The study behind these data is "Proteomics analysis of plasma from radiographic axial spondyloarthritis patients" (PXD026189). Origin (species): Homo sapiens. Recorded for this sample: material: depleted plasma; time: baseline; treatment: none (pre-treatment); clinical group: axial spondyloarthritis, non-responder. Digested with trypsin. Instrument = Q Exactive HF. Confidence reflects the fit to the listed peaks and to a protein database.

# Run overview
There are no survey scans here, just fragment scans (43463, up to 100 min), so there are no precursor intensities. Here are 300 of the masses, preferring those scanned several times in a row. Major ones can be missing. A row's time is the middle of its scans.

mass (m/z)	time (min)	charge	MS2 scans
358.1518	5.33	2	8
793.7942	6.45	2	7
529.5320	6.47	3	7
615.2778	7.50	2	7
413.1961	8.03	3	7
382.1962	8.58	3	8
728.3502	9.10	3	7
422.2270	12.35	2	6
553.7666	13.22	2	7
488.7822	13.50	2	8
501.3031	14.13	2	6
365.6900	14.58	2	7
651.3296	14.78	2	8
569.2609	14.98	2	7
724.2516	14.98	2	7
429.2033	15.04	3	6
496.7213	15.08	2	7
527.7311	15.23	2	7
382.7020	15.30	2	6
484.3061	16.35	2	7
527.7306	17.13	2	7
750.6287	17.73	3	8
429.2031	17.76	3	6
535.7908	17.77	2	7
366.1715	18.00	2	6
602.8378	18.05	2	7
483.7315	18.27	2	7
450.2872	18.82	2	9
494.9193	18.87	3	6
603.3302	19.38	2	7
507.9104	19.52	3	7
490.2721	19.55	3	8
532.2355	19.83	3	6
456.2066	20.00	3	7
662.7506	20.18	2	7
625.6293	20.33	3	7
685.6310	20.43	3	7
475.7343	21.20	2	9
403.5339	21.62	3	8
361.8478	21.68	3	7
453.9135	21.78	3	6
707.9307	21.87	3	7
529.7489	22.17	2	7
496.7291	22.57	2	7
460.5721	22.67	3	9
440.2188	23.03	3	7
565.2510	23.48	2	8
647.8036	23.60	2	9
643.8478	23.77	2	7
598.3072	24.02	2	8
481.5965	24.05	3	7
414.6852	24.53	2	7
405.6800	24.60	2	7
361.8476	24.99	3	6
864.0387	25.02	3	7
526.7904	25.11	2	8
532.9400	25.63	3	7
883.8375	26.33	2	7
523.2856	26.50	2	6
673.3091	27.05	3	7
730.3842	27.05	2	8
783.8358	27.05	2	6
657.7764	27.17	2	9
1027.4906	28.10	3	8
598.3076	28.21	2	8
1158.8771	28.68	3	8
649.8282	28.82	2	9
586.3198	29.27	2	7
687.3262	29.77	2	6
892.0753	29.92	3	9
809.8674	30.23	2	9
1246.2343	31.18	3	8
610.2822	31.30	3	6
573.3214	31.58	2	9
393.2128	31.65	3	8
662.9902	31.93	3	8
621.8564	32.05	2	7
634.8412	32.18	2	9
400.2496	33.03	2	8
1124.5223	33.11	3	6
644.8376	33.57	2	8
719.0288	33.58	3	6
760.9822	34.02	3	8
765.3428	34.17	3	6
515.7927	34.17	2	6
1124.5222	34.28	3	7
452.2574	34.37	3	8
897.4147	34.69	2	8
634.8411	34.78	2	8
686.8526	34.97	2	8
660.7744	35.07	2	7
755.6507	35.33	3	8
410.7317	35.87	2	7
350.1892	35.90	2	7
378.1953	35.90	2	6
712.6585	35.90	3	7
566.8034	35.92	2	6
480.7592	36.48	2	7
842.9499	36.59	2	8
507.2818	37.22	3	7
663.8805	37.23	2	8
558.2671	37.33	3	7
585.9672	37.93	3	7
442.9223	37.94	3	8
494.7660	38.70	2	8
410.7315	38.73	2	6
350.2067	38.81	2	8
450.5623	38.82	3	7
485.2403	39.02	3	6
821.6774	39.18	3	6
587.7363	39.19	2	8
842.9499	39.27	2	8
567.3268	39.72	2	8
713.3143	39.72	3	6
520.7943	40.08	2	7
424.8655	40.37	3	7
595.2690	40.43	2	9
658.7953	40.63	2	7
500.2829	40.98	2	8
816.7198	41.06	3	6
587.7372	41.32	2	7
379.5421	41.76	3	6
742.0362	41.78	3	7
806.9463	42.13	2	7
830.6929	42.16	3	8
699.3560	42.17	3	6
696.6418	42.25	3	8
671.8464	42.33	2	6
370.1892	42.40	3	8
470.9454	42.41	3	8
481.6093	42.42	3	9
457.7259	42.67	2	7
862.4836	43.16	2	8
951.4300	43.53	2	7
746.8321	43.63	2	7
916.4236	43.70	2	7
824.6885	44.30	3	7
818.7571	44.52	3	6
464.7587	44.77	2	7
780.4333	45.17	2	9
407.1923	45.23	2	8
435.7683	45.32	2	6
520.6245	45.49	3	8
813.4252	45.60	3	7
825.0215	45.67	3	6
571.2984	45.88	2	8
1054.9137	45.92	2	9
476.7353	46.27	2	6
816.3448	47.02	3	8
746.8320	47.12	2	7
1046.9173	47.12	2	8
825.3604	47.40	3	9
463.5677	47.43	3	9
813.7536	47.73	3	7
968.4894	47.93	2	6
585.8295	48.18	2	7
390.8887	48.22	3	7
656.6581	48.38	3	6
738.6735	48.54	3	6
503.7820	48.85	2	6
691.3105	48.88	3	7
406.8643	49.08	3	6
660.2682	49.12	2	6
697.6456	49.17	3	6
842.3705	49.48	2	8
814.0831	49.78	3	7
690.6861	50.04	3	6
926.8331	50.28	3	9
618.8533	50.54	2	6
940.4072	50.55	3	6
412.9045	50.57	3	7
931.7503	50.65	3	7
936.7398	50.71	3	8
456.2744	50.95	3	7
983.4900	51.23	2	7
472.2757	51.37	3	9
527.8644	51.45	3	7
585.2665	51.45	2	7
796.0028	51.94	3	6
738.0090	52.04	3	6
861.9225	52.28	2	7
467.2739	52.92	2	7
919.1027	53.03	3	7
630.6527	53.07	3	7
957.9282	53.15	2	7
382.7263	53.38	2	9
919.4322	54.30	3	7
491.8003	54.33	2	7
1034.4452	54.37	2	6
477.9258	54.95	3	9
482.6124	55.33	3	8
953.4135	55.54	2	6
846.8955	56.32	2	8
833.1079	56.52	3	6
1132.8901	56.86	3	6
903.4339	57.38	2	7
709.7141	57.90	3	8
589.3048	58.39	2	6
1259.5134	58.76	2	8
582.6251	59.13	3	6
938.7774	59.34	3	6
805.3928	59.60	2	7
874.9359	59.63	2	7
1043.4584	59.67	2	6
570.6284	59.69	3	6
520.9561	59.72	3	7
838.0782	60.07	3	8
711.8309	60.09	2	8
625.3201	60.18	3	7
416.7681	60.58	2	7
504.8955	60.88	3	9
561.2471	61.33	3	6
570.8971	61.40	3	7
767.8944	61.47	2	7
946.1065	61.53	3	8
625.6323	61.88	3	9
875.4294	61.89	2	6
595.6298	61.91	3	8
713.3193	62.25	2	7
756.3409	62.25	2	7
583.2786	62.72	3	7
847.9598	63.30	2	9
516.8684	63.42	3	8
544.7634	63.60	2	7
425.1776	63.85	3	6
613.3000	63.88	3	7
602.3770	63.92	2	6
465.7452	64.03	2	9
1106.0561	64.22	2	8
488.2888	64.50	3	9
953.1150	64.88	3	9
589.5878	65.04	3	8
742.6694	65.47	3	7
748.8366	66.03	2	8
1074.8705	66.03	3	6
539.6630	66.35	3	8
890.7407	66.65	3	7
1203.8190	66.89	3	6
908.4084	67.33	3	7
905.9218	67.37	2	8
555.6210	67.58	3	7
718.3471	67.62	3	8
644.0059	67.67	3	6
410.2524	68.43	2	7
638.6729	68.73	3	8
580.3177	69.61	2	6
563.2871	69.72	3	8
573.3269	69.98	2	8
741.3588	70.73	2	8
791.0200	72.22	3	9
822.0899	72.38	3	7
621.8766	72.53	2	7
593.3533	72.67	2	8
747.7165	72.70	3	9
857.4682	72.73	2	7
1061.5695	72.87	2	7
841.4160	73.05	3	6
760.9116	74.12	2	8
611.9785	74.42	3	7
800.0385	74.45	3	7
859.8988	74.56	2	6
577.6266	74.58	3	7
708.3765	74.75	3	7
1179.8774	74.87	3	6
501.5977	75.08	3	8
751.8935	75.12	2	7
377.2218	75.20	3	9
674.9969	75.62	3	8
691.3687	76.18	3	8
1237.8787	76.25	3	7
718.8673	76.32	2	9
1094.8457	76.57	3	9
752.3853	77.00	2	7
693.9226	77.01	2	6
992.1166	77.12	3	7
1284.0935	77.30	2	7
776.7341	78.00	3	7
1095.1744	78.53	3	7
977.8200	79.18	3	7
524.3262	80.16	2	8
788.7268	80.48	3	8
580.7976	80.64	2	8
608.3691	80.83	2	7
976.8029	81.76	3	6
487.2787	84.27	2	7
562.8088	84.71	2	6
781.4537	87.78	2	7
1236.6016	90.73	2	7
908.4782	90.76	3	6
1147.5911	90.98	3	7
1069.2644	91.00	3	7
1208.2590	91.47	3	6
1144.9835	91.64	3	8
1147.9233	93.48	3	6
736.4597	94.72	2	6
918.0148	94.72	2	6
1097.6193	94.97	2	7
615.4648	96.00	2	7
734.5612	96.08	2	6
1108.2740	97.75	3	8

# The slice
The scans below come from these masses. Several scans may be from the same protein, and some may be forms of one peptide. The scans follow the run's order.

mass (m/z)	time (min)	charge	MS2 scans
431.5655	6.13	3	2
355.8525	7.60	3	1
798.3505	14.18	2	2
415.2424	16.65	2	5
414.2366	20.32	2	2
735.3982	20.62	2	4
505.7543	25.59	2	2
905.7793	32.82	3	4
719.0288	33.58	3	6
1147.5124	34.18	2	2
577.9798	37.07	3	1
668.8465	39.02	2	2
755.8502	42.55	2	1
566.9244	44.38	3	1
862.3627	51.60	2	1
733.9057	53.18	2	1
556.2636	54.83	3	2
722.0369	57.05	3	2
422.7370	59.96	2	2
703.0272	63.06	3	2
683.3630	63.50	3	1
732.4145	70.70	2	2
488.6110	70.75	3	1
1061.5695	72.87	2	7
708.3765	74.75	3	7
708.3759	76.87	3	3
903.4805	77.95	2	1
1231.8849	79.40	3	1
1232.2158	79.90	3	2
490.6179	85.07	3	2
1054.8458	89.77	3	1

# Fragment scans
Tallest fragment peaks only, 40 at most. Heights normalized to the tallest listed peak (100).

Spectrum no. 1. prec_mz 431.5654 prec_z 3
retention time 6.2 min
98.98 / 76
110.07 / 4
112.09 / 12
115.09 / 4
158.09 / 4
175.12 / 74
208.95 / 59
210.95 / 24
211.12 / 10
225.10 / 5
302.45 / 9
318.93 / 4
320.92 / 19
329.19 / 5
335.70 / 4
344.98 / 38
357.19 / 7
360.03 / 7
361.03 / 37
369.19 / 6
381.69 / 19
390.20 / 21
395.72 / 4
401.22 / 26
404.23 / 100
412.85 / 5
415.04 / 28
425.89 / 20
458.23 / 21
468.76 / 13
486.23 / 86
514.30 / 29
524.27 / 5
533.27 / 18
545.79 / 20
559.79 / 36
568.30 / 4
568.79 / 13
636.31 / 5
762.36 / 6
Matched peaks:
* 175.12 = y1+ +R
* 401.22 = y3+ +PE
* 514.30 = y4+ +I
* 335.70 = y5++ +R
* 404.23 = y6++ +H
* 468.76 = y7++ +E
* 533.27 = y8++ +E
* 357.19 = b3+ +ARE
* 486.23 = b4+ +E
* 390.20 = b6++ +HR
* 559.79 = b9++ +IPE
* 158.09 = y1-NH3+
* 395.72 = y6-NH3++
* 524.27 = y8-H2O++
* 211.12 = b2-NH3+
* 762.36 = b6-NH3+
* 381.69 = b6-NH3++
* 329.19 = a3+
* 458.23 = a4+
* 425.89 = precursor-NH3+++
* 110.07 = imm(H)
* 112.09 = imm(R-NH3)
Best match: AREEHRIPER
Match confidence: 0.99
Close rivals: none

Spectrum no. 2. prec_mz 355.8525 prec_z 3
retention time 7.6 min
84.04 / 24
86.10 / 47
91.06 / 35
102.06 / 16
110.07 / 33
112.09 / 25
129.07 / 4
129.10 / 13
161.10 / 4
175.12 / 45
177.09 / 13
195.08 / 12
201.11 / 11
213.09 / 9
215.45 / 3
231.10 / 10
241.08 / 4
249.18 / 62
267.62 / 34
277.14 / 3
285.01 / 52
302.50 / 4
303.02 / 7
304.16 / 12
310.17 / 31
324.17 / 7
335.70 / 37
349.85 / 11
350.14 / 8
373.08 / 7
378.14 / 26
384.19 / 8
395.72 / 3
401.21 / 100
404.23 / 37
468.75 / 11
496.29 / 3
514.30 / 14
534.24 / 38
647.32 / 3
Compared with scan 1, the neutral mass is about 227.14 Da lighter. Shared peaks include scan 1's y1+, y3+, y4+, y5++, y6++ and y7++.
Matched peaks:
* 175.12 = y1+ +R
* 304.16 = y2+ +E
* 401.21 = y3+ +P
* 201.11 = y3++
* 514.30 = y4+ +I
* 335.70 = y5++ +R
* 404.23 = y6++ +H
* 468.75 = y7++ +E
* 384.19 = y3-NH3+
* 496.29 = y4-H2O+
* 395.72 = y6-NH3++
* 241.08 = b2-H2O+
* 378.14 = b3-H2O+
* 534.24 = b4-H2O+
* 267.62 = b4-H2O++
* 647.32 = b5-H2O+
* 324.17 = b5-H2O++
* 102.06 = a1+
* 231.10 = a2+
* 349.85 = precursor-H2O+++
* 84.04 = imm(E-H2O)
* 86.10 = imm(L/I)
* 110.07 = imm(H)
* 112.09 = imm(R-NH3)
Best match: EEHRIPER
Match confidence: 0.99
Close rivals: none

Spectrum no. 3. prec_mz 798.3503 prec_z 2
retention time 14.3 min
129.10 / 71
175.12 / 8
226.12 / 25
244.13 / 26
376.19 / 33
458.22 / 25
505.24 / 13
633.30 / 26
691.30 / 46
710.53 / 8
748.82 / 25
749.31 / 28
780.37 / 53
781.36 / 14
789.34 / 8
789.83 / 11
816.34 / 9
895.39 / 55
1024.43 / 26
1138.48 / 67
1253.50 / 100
Matched peaks:
* 175.12 = y1+ +R
* 376.19 = y3+ +SN
* 505.24 = y4+ +E
* 633.30 = y5+ +Q
* 780.37 = y6+ +F
* 895.39 = y7+ +D
* 1024.43 = y8+ +E
* 1138.48 = y9+ +N
* 1253.50 = y10+ +D
* 691.30 = y11++ +K
* 748.82 = y12++ +D
* 458.22 = b4+
* 816.34 = b7+ +NED
* 789.34 = precursor-H2O++
* 789.83 = precursor-NH3++
* 244.13 = int. DK
* 749.31 = y12++ M+1
Best match: VDKDNEDFQESNR
Match confidence: 0.99
Close rivals: none

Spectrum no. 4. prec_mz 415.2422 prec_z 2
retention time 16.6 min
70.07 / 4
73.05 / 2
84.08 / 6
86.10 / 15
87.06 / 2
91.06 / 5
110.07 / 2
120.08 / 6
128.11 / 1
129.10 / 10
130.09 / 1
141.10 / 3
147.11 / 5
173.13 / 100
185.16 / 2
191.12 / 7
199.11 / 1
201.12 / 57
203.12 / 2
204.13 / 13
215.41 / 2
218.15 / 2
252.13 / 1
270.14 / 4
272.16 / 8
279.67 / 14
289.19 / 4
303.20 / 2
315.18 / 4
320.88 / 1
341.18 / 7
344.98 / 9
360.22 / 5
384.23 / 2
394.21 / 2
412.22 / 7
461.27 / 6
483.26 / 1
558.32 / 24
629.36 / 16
Matched peaks:
* 147.11 = y1+ +K
* 218.15 = y2+ +A
* 289.19 = y3+ +A
* 360.22 = y4+ +A
* 461.27 = y5+ +T
* 558.32 = y6+ +P
* 279.67 = y6++
* 629.36 = y7+ +A
* 315.18 = y7++
* 201.12 = b2+ +SL
* 272.16 = b3+ +A
* 129.10 = y1-H2O+
* 130.09 = y1-NH3+
* 173.13 = a2+
* 199.11 = int. PT
* 252.13 = int. APT-H2O
* 270.14 = int. APT
* 341.18 = int. APTA
* 412.22 = int. PTAAA
* 70.07 = imm(P)
* 84.08 = imm(K-NH3)
* 86.10 = imm(L/I)
Best match: SLAPTAAAK
Match confidence: 0.99
Close rivals: none

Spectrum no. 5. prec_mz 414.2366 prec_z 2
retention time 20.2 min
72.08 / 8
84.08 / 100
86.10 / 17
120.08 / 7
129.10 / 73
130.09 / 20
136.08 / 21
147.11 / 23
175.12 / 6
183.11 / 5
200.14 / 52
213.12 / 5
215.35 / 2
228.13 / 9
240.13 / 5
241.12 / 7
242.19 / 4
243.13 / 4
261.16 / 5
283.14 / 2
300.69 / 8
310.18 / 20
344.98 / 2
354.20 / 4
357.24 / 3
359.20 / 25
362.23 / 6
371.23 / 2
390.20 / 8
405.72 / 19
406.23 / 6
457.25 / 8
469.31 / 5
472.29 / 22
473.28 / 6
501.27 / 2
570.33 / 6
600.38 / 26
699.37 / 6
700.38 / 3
Matched peaks:
* 213.12 = y2+ +PP
* 310.18 = y3+ +P
* 457.25 = y4+ +F
* 699.37 = y6+ +IE
* 242.19 = b2+ +KI
* 371.23 = b3+ +E
* 354.20 = b3-NH3+
* 501.27 = b4-NH3+
* 405.72 = precursor-NH3++
* 84.08 = imm(K-NH3)
* 86.10 = imm(L/I)
* 120.08 = imm(F)
Best match: KIEFPPP
Match confidence: 0.75
Close rivals: another sequence or form (confidence 0.25)

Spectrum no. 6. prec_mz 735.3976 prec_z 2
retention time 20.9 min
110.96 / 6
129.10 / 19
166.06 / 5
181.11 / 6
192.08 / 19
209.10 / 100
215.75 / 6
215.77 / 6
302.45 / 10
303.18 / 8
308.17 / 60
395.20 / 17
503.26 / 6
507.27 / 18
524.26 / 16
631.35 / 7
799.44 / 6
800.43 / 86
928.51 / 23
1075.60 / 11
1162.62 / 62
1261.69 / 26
Matched peaks:
* 303.18 = y2+ +QR
* 503.26 = y4+ +AQ[Deamidated]
* 800.43 = y7+ +PTV
* 928.51 = y8+ +K
* 1075.60 = y9+ +F
* 1162.62 = y10+ +S
* 1261.69 = y11+ +V
* 631.35 = y11++
* 209.10 = b2+ +AH
* 308.17 = b3+ +V
* 395.20 = b4+ +S
* 524.26 = b5-H2O+
* 181.11 = a2+
Best match: AHVSFKPTVAQ[Deamidated]QR
Match confidence: 0.90
Close rivals: AHVSFKPTVAQQ[Deamidated]R (confidence 0.05)
Localization is not certain.

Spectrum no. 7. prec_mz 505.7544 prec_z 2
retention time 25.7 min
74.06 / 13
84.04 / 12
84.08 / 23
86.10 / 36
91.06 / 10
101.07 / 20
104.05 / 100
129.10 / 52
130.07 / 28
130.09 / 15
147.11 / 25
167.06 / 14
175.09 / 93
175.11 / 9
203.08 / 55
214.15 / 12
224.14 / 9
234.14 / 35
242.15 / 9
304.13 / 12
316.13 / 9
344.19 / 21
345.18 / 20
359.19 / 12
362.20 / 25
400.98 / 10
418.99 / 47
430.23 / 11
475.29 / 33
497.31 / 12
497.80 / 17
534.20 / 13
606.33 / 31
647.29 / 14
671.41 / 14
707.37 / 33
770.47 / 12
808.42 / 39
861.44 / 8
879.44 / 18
Matched peaks:
* 147.11 = y1+ +K
* 234.14 = y2+ +S
* 362.20 = y3+ +Q
* 475.29 = y4+ +I
* 606.33 = y5+ +M
* 707.37 = y6+ +T
* 808.42 = y7+ +T
* 203.08 = b2+ +MA
* 304.13 = b3+ +T
* 129.10 = y1-H2O+
* 130.09 = y1-NH3+
* 344.19 = y3-H2O+
* 345.18 = y3-NH3+
* 861.44 = y8-H2O+
* 175.09 = a2+
* 74.06 = imm(T)
* 84.04 = imm(Q-NH3)
* 84.08 = imm(K-NH3)
* 86.10 = imm(L/I)
* 101.07 = imm(Q)
* 104.05 = imm(M)
Best match: MATTMIQSK
Match confidence: 0.99
Close rivals: none
Probably co-isolated: QLVLKAPDK, charge 2, m/z 506.31; its peaks: b2+ 242.15, y3+ 359.19, y4+ 430.23, y6+ 671.41, y7+ 770.47

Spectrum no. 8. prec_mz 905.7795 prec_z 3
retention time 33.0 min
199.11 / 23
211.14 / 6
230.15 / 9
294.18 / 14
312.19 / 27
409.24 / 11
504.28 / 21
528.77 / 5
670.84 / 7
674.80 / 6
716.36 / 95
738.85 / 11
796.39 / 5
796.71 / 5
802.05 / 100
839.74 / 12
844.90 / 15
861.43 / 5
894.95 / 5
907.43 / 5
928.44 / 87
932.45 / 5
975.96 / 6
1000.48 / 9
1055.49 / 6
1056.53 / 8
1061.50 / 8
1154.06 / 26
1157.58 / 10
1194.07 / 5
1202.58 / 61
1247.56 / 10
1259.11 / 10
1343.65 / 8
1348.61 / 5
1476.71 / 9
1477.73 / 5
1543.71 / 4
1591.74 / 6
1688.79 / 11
Matched peaks: none
Best match: no peptide assigned

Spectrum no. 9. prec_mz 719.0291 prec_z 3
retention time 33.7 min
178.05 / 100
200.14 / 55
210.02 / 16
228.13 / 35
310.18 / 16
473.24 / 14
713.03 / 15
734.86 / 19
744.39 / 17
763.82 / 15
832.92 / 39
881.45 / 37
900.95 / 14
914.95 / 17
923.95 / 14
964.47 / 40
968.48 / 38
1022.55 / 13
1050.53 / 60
Matched peaks:
* 310.18 = y2+ +YK
* 473.24 = y3+ +Y
* 744.39 = y6+ +GIT
* 881.45 = y7+ +H
* 968.48 = y8+ +S
* 964.47 = y16++
* 228.13 = b2+ +NL
* 1050.53 = b9+
* 734.86 = b13++
* 832.92 = b15-H2O++
* 914.95 = b16-NH3++
* 200.14 = a2+
* 1022.55 = a9+
* 713.03 = precursor-H2O+++
Best match: NLASRPYTFHSHGITYYK
Match confidence: 0.90
Close rivals: none

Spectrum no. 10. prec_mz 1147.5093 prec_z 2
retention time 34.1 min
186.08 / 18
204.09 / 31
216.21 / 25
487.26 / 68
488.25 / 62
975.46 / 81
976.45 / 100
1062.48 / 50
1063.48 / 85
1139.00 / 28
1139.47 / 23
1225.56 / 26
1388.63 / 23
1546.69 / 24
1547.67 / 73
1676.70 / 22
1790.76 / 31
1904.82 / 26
Matched peaks:
* 487.26 = y4+
* 975.46 = y8+
* 1062.48 = y9+ +S
* 1225.56 = y10+ +Y
* 1388.63 = y11+ +Y
* 1546.69 = y13+ +GT
* 1790.76 = y15+ +N[Deamidated]E
* 1904.82 = b16+
* 1676.70 = b14-NH3+
* 1139.00 = precursor-NH3++
Best match: FNKNN[Deamidated]EGTYYSPNYNPQSR
Match confidence: 0.30
Close rivals: FNKN[Deamidated]NEGTYYSPNYNPQSR (confidence 0.05); another sequence or form (confidence 0.65)
Localization is not certain.

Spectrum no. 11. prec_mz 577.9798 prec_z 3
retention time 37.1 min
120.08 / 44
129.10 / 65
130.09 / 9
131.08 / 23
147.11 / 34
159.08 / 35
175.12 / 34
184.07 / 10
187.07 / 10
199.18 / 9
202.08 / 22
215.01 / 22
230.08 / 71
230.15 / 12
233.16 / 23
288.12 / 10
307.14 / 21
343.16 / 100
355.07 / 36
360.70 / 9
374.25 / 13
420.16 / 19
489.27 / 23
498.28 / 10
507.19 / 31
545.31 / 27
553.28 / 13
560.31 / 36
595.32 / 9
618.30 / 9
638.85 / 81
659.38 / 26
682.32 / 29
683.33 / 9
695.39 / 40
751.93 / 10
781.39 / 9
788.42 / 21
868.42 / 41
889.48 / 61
Matched peaks:
* 175.12 = y1+ +R
* 374.25 = y3+ +AK
* 489.27 = y4+ +D
* 560.31 = y5+ +A
* 659.38 = y6+ +V
* 788.42 = y7+ +Q[Deamidated]
* 889.48 = y8+ +T
* 595.32 = y11++ +ATK
* 638.85 = y12++ +S
* 695.39 = y13++ +I
* 751.93 = y14++ +L
* 230.08 = b2+ +ND
* 343.16 = b3+ +L
* 202.08 = a2+
* 131.08 = int. SA-CO
* 159.08 = int. SA
* 187.07 = int. AD
* 230.15 = int. TK
Best match: NDLISATKTQ[Deamidated]VADAKR
Match confidence: 0.99
Close rivals: none

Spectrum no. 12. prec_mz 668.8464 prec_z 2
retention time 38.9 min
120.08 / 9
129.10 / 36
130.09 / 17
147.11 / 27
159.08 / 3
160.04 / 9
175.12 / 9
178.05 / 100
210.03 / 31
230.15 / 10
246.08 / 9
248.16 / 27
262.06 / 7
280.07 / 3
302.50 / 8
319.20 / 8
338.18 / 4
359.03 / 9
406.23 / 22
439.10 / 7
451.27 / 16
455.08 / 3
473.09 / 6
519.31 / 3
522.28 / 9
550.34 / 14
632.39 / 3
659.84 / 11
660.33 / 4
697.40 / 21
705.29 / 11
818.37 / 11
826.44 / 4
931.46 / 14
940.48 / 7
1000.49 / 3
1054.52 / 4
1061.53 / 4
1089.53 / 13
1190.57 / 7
Matched peaks:
* 147.11 = y1+ +K
* 248.16 = y2+ +T
* 319.20 = y3+ +A
* 406.23 = y4+ +S
* 519.31 = y5+ +I
* 632.39 = y6+ +L
* 705.29 = b5+
* 818.37 = b6+ +L
* 931.46 = b7+ +I
* 1089.53 = b9+ +SA
* 1190.57 = b10+ +T
* 129.10 = y1-H2O+
* 130.09 = y1-NH3+
* 230.15 = y2-H2O+
* 1000.49 = b8-H2O+
* 1061.53 = a9+
* 659.84 = precursor-H2O++
* 660.33 = precursor-NH3++
Best match: TW[Dioxidation]RNDLISATK
Match confidence: 0.85
Close rivals: another sequence or form (confidence 0.15)

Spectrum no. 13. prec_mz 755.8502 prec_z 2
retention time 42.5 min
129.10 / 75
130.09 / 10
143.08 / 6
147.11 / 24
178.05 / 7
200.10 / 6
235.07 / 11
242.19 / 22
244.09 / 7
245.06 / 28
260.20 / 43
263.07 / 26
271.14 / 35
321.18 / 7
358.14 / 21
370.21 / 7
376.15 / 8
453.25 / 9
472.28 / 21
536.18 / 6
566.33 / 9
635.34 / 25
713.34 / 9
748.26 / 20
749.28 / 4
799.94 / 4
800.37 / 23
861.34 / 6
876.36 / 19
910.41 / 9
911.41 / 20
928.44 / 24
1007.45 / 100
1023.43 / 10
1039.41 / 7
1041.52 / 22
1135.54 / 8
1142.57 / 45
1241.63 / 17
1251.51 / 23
Matched peaks:
* 147.11 = y1+ +K
* 260.20 = y2+ +L
* 1135.54 = y9+
* 1251.51 = b10+
* 129.10 = y1-H2O+
* 130.09 = y1-NH3+
* 242.19 = y2-H2O+
Best match: KSC[Carbamidomethyl]EENVC[Carbamidomethyl]R[Deamidated]SLK
Match confidence: 0.50
Close rivals: another sequence or form (confidence 0.50)

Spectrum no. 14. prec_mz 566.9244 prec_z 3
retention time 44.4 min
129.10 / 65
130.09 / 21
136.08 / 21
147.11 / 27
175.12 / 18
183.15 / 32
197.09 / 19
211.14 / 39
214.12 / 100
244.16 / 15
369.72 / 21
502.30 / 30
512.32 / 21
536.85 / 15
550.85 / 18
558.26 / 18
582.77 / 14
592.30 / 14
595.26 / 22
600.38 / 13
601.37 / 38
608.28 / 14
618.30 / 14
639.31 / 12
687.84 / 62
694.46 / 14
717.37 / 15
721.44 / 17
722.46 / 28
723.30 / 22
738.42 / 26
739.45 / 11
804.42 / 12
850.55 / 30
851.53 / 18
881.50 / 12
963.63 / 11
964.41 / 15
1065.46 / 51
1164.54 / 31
Matched peaks:
* 175.12 = y1+ +R
* 608.28 = y6+
* 723.30 = y7+ +D
* 595.26 = b5+
Best match: DWHGVPGQVDAAM[Dioxidation]AGR
Match confidence: 0.40
Close rivals: another sequence or form (confidence 0.60)

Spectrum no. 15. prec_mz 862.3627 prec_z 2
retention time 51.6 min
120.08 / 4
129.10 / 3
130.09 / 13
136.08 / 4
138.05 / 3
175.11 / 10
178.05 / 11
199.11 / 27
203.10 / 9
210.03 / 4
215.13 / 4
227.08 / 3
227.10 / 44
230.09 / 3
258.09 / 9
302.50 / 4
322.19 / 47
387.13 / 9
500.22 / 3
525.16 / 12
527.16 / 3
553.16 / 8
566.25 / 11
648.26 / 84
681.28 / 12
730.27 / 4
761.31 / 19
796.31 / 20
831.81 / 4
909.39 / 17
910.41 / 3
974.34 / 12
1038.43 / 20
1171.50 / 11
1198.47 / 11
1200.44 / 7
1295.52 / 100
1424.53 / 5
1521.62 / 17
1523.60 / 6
Matched peaks:
* 322.19 = y2+ +FR
* 566.25 = y4+ +ED
* 681.28 = y5+ +D
* 796.31 = y6+ +D
* 909.39 = y7+ +L
* 1038.43 = y8+ +E
* 1198.47 = y9+ +C[Carbamidomethyl]
* 1295.52 = y10+ +P
* 648.26 = y10++
* 1521.62 = y12+ +PE
* 761.31 = y12++
* 203.10 = b2+ +TT
* 910.41 = b8-H2O+
* 175.11 = a2+
* 199.11 = int. TP
* 227.10 = int. PE
* 230.09 = int. PC[Carbamidomethyl]-CO
* 258.09 = int. PC[Carbamidomethyl]
* 387.13 = int. EPC[Carbamidomethyl]
* 500.22 = int. PC[Carbamidomethyl]EL
* 120.08 = imm(F)
Best match: TTPEPC[Carbamidomethyl]ELDDEDFR
Match confidence: 0.99
Close rivals: none

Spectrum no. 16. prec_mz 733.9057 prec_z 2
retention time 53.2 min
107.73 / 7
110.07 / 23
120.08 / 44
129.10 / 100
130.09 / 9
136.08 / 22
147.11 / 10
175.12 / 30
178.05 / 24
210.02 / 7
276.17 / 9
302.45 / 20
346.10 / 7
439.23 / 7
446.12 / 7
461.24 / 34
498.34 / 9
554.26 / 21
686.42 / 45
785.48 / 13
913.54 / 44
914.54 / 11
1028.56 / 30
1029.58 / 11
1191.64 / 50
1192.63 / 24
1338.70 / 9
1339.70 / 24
Matched peaks:
* 175.12 = y1+ +R
* 498.34 = y4+ +PLL
* 686.42 = y6+ +ST
* 785.48 = y7+ +V
* 913.54 = y8+ +Q
* 1028.56 = y9+ +N[Deamidated]
* 1191.64 = y10+ +Y
* 1338.70 = y11+ +F
* 276.17 = b2+ +KF
* 439.23 = b3+ +Y
* 554.26 = b4+ +N[Deamidated]
* 120.08 = imm(F)
* 136.08 = imm(Y)
Best match: KFYN[Deamidated]QVSTPLLR
Match confidence: 0.95
Close rivals: none

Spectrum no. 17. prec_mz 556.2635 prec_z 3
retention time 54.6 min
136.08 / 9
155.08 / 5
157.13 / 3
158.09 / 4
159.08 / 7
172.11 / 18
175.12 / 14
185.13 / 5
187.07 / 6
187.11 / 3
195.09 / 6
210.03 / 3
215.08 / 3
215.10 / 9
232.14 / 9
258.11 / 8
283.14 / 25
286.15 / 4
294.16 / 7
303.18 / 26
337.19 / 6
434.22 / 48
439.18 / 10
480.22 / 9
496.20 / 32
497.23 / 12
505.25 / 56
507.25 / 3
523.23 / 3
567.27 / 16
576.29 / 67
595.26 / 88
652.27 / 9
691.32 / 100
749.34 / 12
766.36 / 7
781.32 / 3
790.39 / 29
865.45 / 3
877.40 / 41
Matched peaks:
* 175.12 = y1+ +R
* 232.14 = y2+ +G
* 303.18 = y3+ +A
* 434.22 = y4+ +M
* 505.25 = y5+ +A
* 576.29 = y6+ +A
* 691.32 = y7+ +D
* 790.39 = y8+ +V
* 439.18 = b3+ +DWH
* 496.20 = b4+ +G
* 595.26 = b5+ +V
* 749.34 = b7+ +PG
* 877.40 = b8+ +Q
* 158.09 = y1-NH3+
* 286.15 = y3-NH3+
* 480.22 = b9-NH3++
* 567.27 = a5+
* 155.08 = int. PG
* 159.08 = int. DA-CO
* 187.07 = int. DA
* 187.11 = int. VD-CO
* 195.09 = int. HG
* 215.10 = int. VD
* 258.11 = int. DAA
* 283.14 = int. PGQ
* 294.16 = int. HGV
* 497.23 = int. PGQVD
Best match: DWHGVPGQVDAAMAGR
Match confidence: 0.99
Close rivals: none

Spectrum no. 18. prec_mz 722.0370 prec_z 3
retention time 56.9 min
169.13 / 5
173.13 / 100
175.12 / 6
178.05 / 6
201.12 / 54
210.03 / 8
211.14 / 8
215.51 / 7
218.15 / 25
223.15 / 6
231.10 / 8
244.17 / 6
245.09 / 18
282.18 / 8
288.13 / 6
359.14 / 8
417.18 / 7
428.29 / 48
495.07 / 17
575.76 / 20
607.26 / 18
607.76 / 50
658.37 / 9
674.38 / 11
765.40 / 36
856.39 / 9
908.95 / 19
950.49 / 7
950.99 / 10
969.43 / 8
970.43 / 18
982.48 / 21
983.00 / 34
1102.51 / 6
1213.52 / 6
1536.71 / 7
Matched peaks:
* 218.15 = y2+ +AK
* 428.29 = y4+ +PI
* 765.40 = y14++
* 908.95 = y17++ +GTE
* 982.48 = y18++ +F
* 201.12 = b2+ +TV
* 950.49 = y18-CH4SO++
* 173.13 = a2+
* 211.14 = int. IP
* 231.10 = int. TE
* 282.18 = int. PIA
* 950.99 = y18-CH4SO++ M+1
Best match: TVFGTEPDM[Oxidation]IRDGSTIPIAK
Match confidence: 0.35
Close rivals: another sequence or form (confidence 0.65)

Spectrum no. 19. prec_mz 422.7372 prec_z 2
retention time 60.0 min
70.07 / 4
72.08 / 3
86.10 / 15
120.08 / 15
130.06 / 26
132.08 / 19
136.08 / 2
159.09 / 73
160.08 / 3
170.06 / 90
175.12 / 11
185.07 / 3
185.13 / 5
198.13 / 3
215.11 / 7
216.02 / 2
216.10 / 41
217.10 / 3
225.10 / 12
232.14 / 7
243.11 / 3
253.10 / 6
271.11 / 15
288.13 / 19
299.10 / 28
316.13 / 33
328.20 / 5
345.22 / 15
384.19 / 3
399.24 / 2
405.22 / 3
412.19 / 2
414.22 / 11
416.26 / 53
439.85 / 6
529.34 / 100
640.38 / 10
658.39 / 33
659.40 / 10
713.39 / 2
Matched peaks:
* 175.12 = y1+ +R
* 232.14 = y2+ +G
* 345.22 = y3+ +L
* 416.26 = y4+ +A
* 529.34 = y5+ +L
* 658.39 = y6+ +E
* 316.13 = b2+ +WE
* 215.11 = y2-NH3+
* 328.20 = y3-NH3+
* 399.24 = y4-NH3+
* 640.38 = y6-H2O+
* 288.13 = a2+
* 414.22 = precursor-NH3++
* 185.13 = int. LA
* 86.10 = imm(L/I)
* 159.09 = imm(W)
Best match: WELALGR
Match confidence: 0.99
Close rivals: none

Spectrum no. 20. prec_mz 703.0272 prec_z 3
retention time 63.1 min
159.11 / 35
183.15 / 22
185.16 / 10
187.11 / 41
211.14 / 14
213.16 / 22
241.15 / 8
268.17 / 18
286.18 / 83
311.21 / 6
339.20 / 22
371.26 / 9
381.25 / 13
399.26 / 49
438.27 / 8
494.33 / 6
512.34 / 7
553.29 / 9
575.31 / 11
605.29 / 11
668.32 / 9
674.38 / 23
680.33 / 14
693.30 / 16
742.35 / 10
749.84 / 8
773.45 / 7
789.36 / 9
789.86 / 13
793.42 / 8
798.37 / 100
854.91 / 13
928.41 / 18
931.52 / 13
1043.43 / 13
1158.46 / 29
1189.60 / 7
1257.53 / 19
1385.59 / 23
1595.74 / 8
Matched peaks:
* 605.29 = y5+
* 742.35 = y6+ +H
* 928.41 = y8+ +GE
* 1158.46 = y10+ +DD
* 1257.53 = y11+ +V
* 1385.59 = y13+ +GA
* 693.30 = y13++
* 749.84 = y14++ +L
* 1595.74 = y15+ +P
* 798.37 = y15++
* 854.91 = y16++ +I
* 187.11 = b2+ +SV
* 286.18 = b3+ +V
* 399.26 = b4+ +L
* 512.34 = b5+ +I
* 789.36 = y15-H2O++
* 789.86 = y15-NH3++
* 268.17 = b3-H2O+
* 381.25 = b4-H2O+
* 494.33 = b5-H2O+
* 159.11 = a2+
* 371.26 = a4+
* 183.15 = int. IP-CO
* 185.16 = int. VL-CO
* 211.14 = int. IP
* 213.16 = int. VL
* 339.20 = int. PLGA
* 438.27 = int. PLGAV
* 553.29 = int. PLGAVD
Best match: SVVLIPLGAVDDGEHSQNEK
Match confidence: 0.99
Close rivals: none

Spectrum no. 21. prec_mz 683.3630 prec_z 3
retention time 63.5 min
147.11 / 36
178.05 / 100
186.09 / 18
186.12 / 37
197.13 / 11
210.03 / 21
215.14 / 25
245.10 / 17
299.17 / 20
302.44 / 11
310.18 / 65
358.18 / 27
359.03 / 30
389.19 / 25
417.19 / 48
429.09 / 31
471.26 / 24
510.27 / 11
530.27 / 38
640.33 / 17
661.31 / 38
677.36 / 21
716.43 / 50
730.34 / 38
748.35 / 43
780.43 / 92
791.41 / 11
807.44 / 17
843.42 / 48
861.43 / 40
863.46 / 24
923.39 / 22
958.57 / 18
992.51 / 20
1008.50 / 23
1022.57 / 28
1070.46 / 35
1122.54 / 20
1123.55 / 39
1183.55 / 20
Matched peaks:
* 147.11 = y1+ +K
* 310.18 = y2+ +Y
* 780.43 = y6+
* 1022.57 = y9+ +GGK
* 807.44 = y14++
* 716.43 = y6-CH4SO+
* 958.57 = y9-CH4SO+
* 417.19 = b4-H2O+
* 530.27 = b5-H2O+
* 661.31 = b6-H2O+
* 748.35 = b7-H2O+
* 861.43 = b8-H2O+
* 1008.50 = b9-H2O+
* 1122.54 = b11-H2O+
* 677.36 = precursor-H2O+++
* 186.12 = int. GK
* 245.10 = int. PM[Oxidation]
* 358.18 = int. PM[Oxidation]I
* 471.26 = int. PM[Oxidation]II
Best match: EPAHLMSLFGGKPM[Oxidation]IIYK
Match confidence: 0.90
Close rivals: none

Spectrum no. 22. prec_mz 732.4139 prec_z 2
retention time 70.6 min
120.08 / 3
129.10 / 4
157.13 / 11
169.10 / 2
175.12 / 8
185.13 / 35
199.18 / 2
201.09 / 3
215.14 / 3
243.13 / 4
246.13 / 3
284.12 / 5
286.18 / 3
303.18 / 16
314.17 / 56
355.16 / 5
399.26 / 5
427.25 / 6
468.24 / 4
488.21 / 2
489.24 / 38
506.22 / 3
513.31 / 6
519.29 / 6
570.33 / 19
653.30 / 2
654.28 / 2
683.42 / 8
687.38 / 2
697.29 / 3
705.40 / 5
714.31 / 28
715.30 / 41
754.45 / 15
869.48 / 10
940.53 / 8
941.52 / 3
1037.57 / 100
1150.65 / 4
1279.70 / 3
Matched peaks:
* 175.12 = y1+ +R
* 303.18 = y2+ +Q
* 513.31 = y4+ +PL
* 570.33 = y5+ +G
* 683.42 = y6+ +L
* 754.45 = y7+ +A
* 869.48 = y8+ +D
* 940.53 = y9+ +A
* 1037.57 = y10+ +P
* 519.29 = y10++
* 1150.65 = y11+ +L
* 1279.70 = y12+ +E
* 185.13 = b2+ +LA
* 314.17 = b3+ +E
* 427.25 = b4+ +L
* 157.13 = a2+
* 286.18 = a3+
* 399.26 = a4+
* 169.10 = int. PA
* 201.09 = int. AE
* 215.14 = int. EL-CO
* 243.13 = int. EL
* 284.12 = int. PAD
* 355.16 = int. PADA
* 468.24 = int. PADAL
Best match: LAELPADALGPLQR
Match confidence: 0.99
Close rivals: none

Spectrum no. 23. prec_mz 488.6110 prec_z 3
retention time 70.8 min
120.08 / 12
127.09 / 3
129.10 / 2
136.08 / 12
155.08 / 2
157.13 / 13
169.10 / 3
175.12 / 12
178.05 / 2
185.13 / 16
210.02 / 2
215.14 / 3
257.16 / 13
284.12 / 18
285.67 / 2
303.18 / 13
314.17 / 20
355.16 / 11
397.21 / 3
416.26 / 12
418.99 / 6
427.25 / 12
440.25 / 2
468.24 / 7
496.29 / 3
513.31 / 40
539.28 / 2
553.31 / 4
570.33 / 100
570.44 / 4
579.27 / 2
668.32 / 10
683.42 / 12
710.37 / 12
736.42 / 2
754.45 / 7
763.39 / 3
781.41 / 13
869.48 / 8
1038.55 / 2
The same neutral mass as scan 22, in a different charge state and at about the same time. Recurring here: scan 22's b4+, y1+, y2+, y4+, y5+, y6+, y7+ and y8+.
Matched peaks:
* 175.12 = y1+ +R
* 303.18 = y2+ +Q
* 416.26 = y3+ +L
* 513.31 = y4+ +P
* 257.16 = y4++
* 570.33 = y5+ +G
* 285.67 = y5++
* 683.42 = y6+ +L
* 754.45 = y7+ +A
* 869.48 = y8+ +D
* 185.13 = b2+ +LA
* 314.17 = b3+ +E
* 427.25 = b4+ +L
* 710.37 = b7+ +PAD
* 781.41 = b8+ +A
* 496.29 = y4-NH3+
* 553.31 = y5-NH3+
* 763.39 = b8-H2O+
* 157.13 = a2+
* 127.09 = int. GP-CO
* 155.08 = int. GP
* 169.10 = int. PA
* 284.12 = int. PAD
* 355.16 = int. PADA
* 397.21 = int. LPAD
* 468.24 = int. PADAL
Best match: LAELPADALGPLQR
Match confidence: 0.99
Close rivals: none

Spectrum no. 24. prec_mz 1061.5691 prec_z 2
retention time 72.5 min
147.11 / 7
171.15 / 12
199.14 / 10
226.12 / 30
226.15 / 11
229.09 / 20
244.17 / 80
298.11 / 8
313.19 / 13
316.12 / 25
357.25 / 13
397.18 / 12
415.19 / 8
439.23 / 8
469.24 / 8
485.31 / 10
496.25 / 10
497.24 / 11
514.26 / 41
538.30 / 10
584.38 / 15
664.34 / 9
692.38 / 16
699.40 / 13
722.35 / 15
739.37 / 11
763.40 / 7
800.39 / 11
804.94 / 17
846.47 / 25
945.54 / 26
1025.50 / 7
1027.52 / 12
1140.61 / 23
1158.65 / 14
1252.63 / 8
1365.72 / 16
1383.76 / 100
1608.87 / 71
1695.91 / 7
Matched peaks:
* 147.11 = y1+ +K
* 244.17 = y2+ +P
* 357.25 = y3+ +I
* 485.31 = y4+ +Q
* 584.38 = y5+ +V
* 699.40 = y6+ +D
* 846.47 = y7+ +F
* 945.54 = y8+ +V
* 1158.65 = y10+ +NV
* 1383.76 = y12+ +PQ
* 692.38 = y12++
* 1608.87 = y14+ +PQ
* 804.94 = y14++
* 1695.91 = y15+ +S
* 199.14 = b2+ +VV
* 313.19 = b3+ +N
* 514.26 = b5+ +NS
* 739.37 = b7+ +PQ
* 226.15 = y2-H2O+
* 496.25 = b5-H2O+
* 497.24 = b5-NH3+
* 722.35 = b7-NH3+
* 171.15 = a2+
* 226.12 = int. PQ
* 229.09 = int. NN
* 298.11 = int. NNS-H2O
* 316.12 = int. NNS
* 415.19 = int. VNNS
* 439.23 = int. PQNV
* 538.30 = int. PQNVV
* 664.34 = int. PQPQNV
Best match: VVNNSPQPQNVVFDVQIPK
Match confidence: 0.99
Close rivals: none

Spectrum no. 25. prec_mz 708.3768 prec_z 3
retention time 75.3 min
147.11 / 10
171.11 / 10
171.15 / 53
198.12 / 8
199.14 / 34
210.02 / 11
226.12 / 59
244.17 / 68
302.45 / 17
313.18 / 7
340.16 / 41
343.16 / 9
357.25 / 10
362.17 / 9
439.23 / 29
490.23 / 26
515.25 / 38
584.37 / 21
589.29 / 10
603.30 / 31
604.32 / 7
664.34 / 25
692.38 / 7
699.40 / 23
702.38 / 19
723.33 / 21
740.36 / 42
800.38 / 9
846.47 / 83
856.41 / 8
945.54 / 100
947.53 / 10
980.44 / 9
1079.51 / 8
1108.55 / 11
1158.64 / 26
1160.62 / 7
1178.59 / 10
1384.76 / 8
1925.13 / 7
Against scan 24, this peptide measures about 0.98 Da heavier. The peaks in common include that scan's y2+, y3+, y5+, y6+, y7+, y8+, y10+ and y12++. Shifted by that mass: that scan's b5+ to 515.25, b7+ to 740.36.
Matched peaks:
* 147.11 = y1+ +K
* 244.17 = y2+ +P
* 357.25 = y3+ +I
* 584.37 = y5+ +VQ
* 699.40 = y6+ +D
* 846.47 = y7+ +F
* 945.54 = y8+ +V
* 1158.64 = y10+ +NV
* 692.38 = y12++ +PQ
* 604.32 = y16+++
* 199.14 = b2+ +VV
* 313.18 = b3+ +N
* 515.25 = b5+ +N[Deamidated]S
* 740.36 = b7+ +PQ
* 1079.51 = b10+ +PQN
* 1178.59 = b11+ +V
* 723.33 = b7-NH3+
* 171.15 = a2+
* 702.38 = precursor-H2O+++
* 198.12 = int. PQ-CO
* 226.12 = int. PQ
* 340.16 = int. PQN
* 343.16 = int. DVQ
* 362.17 = int. VFD
* 439.23 = int. PQNV
* 490.23 = int. FDVQ
* 664.34 = int. PQPQNV
Best match: VVNN[Deamidated]SPQPQNVVFDVQIPK
Match confidence: 0.70
Close rivals: VVN[Deamidated]NSPQPQNVVFDVQIPK (confidence 0.15); VVNNSPQ[Deamidated]PQNVVFDVQIPK (confidence 0.10)
Localization is not certain.

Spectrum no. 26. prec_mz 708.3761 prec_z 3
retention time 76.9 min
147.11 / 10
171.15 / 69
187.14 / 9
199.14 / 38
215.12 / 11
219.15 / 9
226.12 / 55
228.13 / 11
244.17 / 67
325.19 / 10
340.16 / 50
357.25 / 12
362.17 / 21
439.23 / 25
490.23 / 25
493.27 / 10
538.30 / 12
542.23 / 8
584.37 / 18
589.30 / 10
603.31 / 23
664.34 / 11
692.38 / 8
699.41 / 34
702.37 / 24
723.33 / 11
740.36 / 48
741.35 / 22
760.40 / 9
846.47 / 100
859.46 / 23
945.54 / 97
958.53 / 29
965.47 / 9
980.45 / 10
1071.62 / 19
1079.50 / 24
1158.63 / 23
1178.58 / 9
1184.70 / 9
Matched peaks:
* 147.11 = y1+ +K
* 244.17 = y2+ +P
* 357.25 = y3+ +I
* 584.37 = y5+ +VQ
* 699.41 = y6+ +D
* 846.47 = y7+ +F
* 945.54 = y8+ +V
* 1158.63 = y10+ +NV
* 692.38 = y12++ +PQ
* 199.14 = b2+ +VV
* 740.36 = b7+
* 965.47 = b9+ +PQ
* 1079.50 = b10+ +N
* 1178.58 = b11+ +V
* 723.33 = b7-NH3+
* 171.15 = a2+
* 702.37 = precursor-H2O+++
* 226.12 = int. PQ
* 228.13 = int. VQ
* 340.16 = int. PQN
* 362.17 = int. VFD
* 490.23 = int. FDVQ
* 538.30 = int. PQNVV
* 664.34 = int. PQPQNV
Best match: VVNN[Deamidated]SPQPQNVVFDVQIPK
Match confidence: 0.40
Close rivals: VVNNSPQ[Deamidated]PQNVVFDVQIPK (confidence 0.30); VVN[Deamidated]NSPQPQNVVFDVQIPK (confidence 0.25)
Localization is not certain.

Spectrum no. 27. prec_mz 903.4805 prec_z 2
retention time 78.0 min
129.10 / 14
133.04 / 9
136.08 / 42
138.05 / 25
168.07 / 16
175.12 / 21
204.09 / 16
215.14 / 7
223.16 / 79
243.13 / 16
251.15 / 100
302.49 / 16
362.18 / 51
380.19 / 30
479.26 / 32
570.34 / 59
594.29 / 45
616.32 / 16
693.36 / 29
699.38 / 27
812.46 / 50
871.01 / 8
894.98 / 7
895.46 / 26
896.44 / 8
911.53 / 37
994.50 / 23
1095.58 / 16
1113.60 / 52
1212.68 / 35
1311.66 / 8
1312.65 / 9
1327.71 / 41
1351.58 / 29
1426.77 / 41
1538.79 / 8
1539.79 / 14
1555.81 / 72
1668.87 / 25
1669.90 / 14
Matched peaks:
* 175.12 = y1+ +R
* 570.34 = y5+
* 699.38 = y6+ +E
* 812.46 = y7+ +I
* 911.53 = y8+ +V
* 1113.60 = y9+ +W[Oxidation]
* 1212.68 = y10+ +V
* 1327.71 = y11+ +D
* 1426.77 = y12+ +V
* 1555.81 = y13+ +E
* 1668.87 = y14+ +L
* 251.15 = b2+ +HL
* 380.19 = b3+ +E
* 479.26 = b4+ +V
* 594.29 = b5+ +D
* 693.36 = b6+ +V
* 994.50 = b8+ +W[Oxidation]V
* 1095.58 = y9-H2O+
* 1538.79 = y13-NH3+
* 362.18 = b3-H2O+
* 223.16 = a2+
* 894.98 = precursor-NH3++
* 215.14 = int. LE-CO
* 243.13 = int. LE
* 1539.79 = y13-NH3+ M+1
Best match: HLEVDVW[Oxidation]VIEPQGLR
Match confidence: 0.90
Close rivals: none

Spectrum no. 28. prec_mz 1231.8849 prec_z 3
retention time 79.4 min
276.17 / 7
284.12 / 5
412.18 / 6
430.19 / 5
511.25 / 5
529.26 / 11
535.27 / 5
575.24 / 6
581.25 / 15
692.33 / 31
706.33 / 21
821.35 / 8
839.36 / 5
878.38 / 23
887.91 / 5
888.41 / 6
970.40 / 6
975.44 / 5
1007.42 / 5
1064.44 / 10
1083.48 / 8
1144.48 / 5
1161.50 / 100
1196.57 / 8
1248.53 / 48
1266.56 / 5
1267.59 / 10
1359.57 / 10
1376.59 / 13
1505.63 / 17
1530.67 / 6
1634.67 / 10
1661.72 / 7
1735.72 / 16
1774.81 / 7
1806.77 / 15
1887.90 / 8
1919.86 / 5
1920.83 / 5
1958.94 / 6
Matched peaks:
* 276.17 = y2+ +TR
* 535.27 = y4+ +C[Carbamidomethyl]V
* 706.33 = y6+ +GN
* 821.35 = y7+ +D
* 878.38 = y8+ +G
* 1007.42 = y9+ +E
* 1064.44 = y10+ +G
* 1161.50 = y11+ +P
* 581.25 = y11++
* 1248.53 = y12+ +S
* 1376.59 = y13+ +Q
* 1505.63 = y14+ +E
* 1634.67 = y15+ +E
* 1735.72 = y16+ +T
* 1806.77 = y17+ +A
* 1919.86 = y18+ +L
* 430.19 = b4+
* 529.26 = b5+ +V
* 692.33 = b6+ +Y
* 975.44 = b9+ +PGE
* 1266.56 = b11+ +QY
* 1530.67 = b13+ +TY
* 1661.72 = b14+ +M
* 1774.81 = b15+ +L
* 887.91 = b15++
* 1887.90 = b16+ +L
* 1144.48 = y11-NH3+
* 412.18 = b4-H2O+
* 511.25 = b5-H2O+
* 284.12 = int. PGE
* 888.41 = b15++ M+1
Best match: ADDKVYPGEQYTYMLLATEEQSPGEGDGNC[Carbamidomethyl]VTR
Match confidence: 0.99
Close rivals: none

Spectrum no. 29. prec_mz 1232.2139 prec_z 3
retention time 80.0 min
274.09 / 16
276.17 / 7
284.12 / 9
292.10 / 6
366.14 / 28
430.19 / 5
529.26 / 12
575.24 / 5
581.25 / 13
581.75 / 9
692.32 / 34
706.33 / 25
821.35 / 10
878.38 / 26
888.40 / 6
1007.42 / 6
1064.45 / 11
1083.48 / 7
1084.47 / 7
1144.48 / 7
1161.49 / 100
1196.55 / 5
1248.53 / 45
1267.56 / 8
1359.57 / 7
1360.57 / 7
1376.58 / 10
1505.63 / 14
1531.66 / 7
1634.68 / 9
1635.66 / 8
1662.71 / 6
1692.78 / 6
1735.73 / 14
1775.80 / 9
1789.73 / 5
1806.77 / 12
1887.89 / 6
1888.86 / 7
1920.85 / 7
Relative to scan 28, this peptide measures about 0.99 Da heavier. Shared peaks include scan 28's y11+, y11++, y12+, y13+, y14+, y15+, y16+ and y17+. Moved by the same mass, divided by the ion's charge: that scan's b11+ to 1267.56, b13+ to 1531.66, b14+ to 1662.71, b15+ to 1775.80, b15++ to 888.40.
Matched peaks:
* 276.17 = y2+ +TR
* 706.33 = y6+
* 821.35 = y7+ +D
* 878.38 = y8+ +G
* 1007.42 = y9+ +E
* 1064.45 = y10+ +G
* 1161.49 = y11+ +P
* 581.25 = y11++
* 1248.53 = y12+ +S
* 1376.58 = y13+ +Q
* 1505.63 = y14+ +E
* 1634.68 = y15+ +E
* 1735.73 = y16+ +T
* 1806.77 = y17+ +A
* 1360.57 = y24++
* 430.19 = b4+
* 529.26 = b5+ +V
* 692.32 = b6+ +Y
* 1267.56 = b11+
* 1531.66 = b13+ +TY
* 1662.71 = b14+ +M
* 1775.80 = b15+ +L
* 888.40 = b15++
* 1888.86 = b16+ +L
* 1144.48 = y11-NH3+
* 1359.57 = y13-NH3+
* 1789.73 = y17-NH3+
* 284.12 = int. PGE
Best match: ADDKVYPGEQ[Deamidated]YTYMLLATEEQSPGEGDGNC[Carbamidomethyl]VTR
Match confidence: 0.90
Close rivals: none

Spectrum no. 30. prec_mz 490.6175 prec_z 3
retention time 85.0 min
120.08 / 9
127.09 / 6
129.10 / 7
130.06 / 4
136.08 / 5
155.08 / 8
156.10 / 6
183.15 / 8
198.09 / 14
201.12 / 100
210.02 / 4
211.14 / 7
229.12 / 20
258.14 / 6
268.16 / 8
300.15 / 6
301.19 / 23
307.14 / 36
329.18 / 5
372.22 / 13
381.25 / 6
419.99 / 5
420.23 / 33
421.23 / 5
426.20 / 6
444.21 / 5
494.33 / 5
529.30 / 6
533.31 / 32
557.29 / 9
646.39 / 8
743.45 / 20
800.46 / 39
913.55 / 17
Matched peaks:
* 307.14 = y2+ +C[Carbamidomethyl]K
* 420.23 = y3+ +I
* 533.31 = y4+ +I
* 646.39 = y5+ +L
* 743.45 = y6+ +P
* 372.22 = y6++
* 800.46 = y7+ +G
* 913.55 = y8+ +I
* 229.12 = b2+ +DI
* 300.15 = b3+ +A
* 444.21 = b5+ +SG
* 557.29 = b6+ +L
* 129.10 = y1-H2O+
* 426.20 = b5-H2O+
* 201.12 = a2+
* 529.30 = a6+
* 127.09 = int. GP-CO
* 155.08 = int. GP
* 183.15 = int. PL-CO
* 211.14 = int. PL
* 258.14 = int. SGL
* 268.16 = int. IGP
* 329.18 = int. IASG
* 381.25 = int. LIGP
Best match: DIASGLIGPLIIC[Carbamidomethyl]K
Match confidence: 0.99
Close rivals: none

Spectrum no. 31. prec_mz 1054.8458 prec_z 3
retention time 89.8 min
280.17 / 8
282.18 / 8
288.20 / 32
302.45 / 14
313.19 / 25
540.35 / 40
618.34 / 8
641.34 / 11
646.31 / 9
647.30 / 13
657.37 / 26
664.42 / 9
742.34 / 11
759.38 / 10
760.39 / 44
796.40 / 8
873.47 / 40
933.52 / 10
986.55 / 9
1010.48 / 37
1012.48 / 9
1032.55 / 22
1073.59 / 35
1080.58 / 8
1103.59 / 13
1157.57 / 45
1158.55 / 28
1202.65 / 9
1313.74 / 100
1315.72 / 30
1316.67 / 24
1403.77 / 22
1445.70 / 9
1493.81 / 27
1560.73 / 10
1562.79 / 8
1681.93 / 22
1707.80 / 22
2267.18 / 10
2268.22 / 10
Matched peaks:
* 288.20 = y2+ +IR
* 647.30 = y5+ +EDN[Deamidated]
* 760.39 = y6+ +L
* 873.47 = y7+ +L
* 986.55 = y8+ +L
* 1073.59 = y9+ +S
* 1316.67 = y11+ +NE
* 1445.70 = y12+ +E
* 1560.73 = y13+ +D
* 1707.80 = y14+ +F
* 1010.48 = b8+
* 1157.57 = b9+ +F
Best match: DVDKEFYLFPTVFDENESLLLEDN[Deamidated]IR isolated at M+1
Match confidence: 0.90
Close rivals: none

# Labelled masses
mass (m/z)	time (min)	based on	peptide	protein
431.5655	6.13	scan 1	AREEHRIPER	ITIH3
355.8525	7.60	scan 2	EEHRIPER	ITIH3
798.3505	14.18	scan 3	VDKDNEDFQESNR	CP
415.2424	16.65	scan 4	SLAPTAAAK	ITIH2
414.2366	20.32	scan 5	KIEFPPP (uncertain)	PSMC5, if the peptide is right
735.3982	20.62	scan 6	AHVSFKPTVAQ[Deamidated]QR (site uncertain)	ITIH2
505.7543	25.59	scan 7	MATTMIQSK	ITIH2
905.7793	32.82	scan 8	unknown	-
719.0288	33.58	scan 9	NLASRPYTFHSHGITYYK	CP
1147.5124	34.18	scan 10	FNKNN[Deamidated]EGTYYSPNYNPQSR (only a guess)	CP, if the peptide is right
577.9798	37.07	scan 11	NDLISATKTQ[Deamidated]VADAKR	ITIH2
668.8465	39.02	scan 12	TW[Dioxidation]RNDLISATK	ITIH2
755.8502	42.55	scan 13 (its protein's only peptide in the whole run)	KSC[Carbamidomethyl]EENVC[Carbamidomethyl]R[Deamidated]SLK (uncertain)	PRR14L, if the peptide is right (rests on one peptide)
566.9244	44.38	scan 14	DWHGVPGQVDAAM[Dioxidation]AGR (only a guess)	VTN, if the peptide is right
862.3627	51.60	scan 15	TTPEPC[Carbamidomethyl]ELDDEDFR	CD14
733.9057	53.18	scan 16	KFYN[Deamidated]QVSTPLLR	ITIH2
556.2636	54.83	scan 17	DWHGVPGQVDAAMAGR	VTN
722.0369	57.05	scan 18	TVFGTEPDM[Oxidation]IRDGSTIPIAK (only a guess)	CNDP1, if the peptide is right
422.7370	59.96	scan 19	WELALGR	APOE
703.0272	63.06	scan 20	SVVLIPLGAVDDGEHSQNEK	CNDP1
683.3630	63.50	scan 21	EPAHLMSLFGGKPM[Oxidation]IIYK	GSN
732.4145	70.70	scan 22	LAELPADALGPLQR	IGFALS
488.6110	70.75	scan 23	LAELPADALGPLQR	IGFALS
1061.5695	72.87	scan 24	VVNNSPQPQNVVFDVQIPK	ITIH2
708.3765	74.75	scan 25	VVNN[Deamidated]SPQPQNVVFDVQIPK (site uncertain)	ITIH2
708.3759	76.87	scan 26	VVNN[Deamidated]SPQPQNVVFDVQIPK (site uncertain)	ITIH2
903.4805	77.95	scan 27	HLEVDVW[Oxidation]VIEPQGLR	ITIH2
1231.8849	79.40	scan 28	ADDKVYPGEQYTYMLLATEEQSPGEGDGNC[Carbamidomethyl]VTR	CP
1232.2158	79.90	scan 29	ADDKVYPGEQ[Deamidated]YTYMLLATEEQSPGEGDGNC[Carbamidomethyl]VTR	CP
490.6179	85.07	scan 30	DIASGLIGPLIIC[Carbamidomethyl]K	CP
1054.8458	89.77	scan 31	DVDKEFYLFPTVFDENESLLLEDN[Deamidated]IR isolated at M+1	CP

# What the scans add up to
- Scans 1 and 2: 2 peptides of Inter-alpha-trypsin inhibitor heavy chain H3 (ITIH3, Q06033). These scans cover residues 376-385 of its 890 residues.
- Scans 3, 9, 28, 29, 30 and 31: 5 peptides of Ceruloplasmin (CP, P00450). These scans cover residues 111-128, 145-177, 188-201, 246-258 and 573-598 of its 1065 residues. Scan 10 may belong here too.
- Scans 4, 6, 7, 11, 12, 16, 24, 25, 26 and 27: 8 peptides of Inter-alpha-trypsin inhibitor heavy chain H2 (ITIH2, P19823). These scans cover residues 85-112, 208-222, 247-259, 357-375, 488-499 and 597-605 of its 946 residues.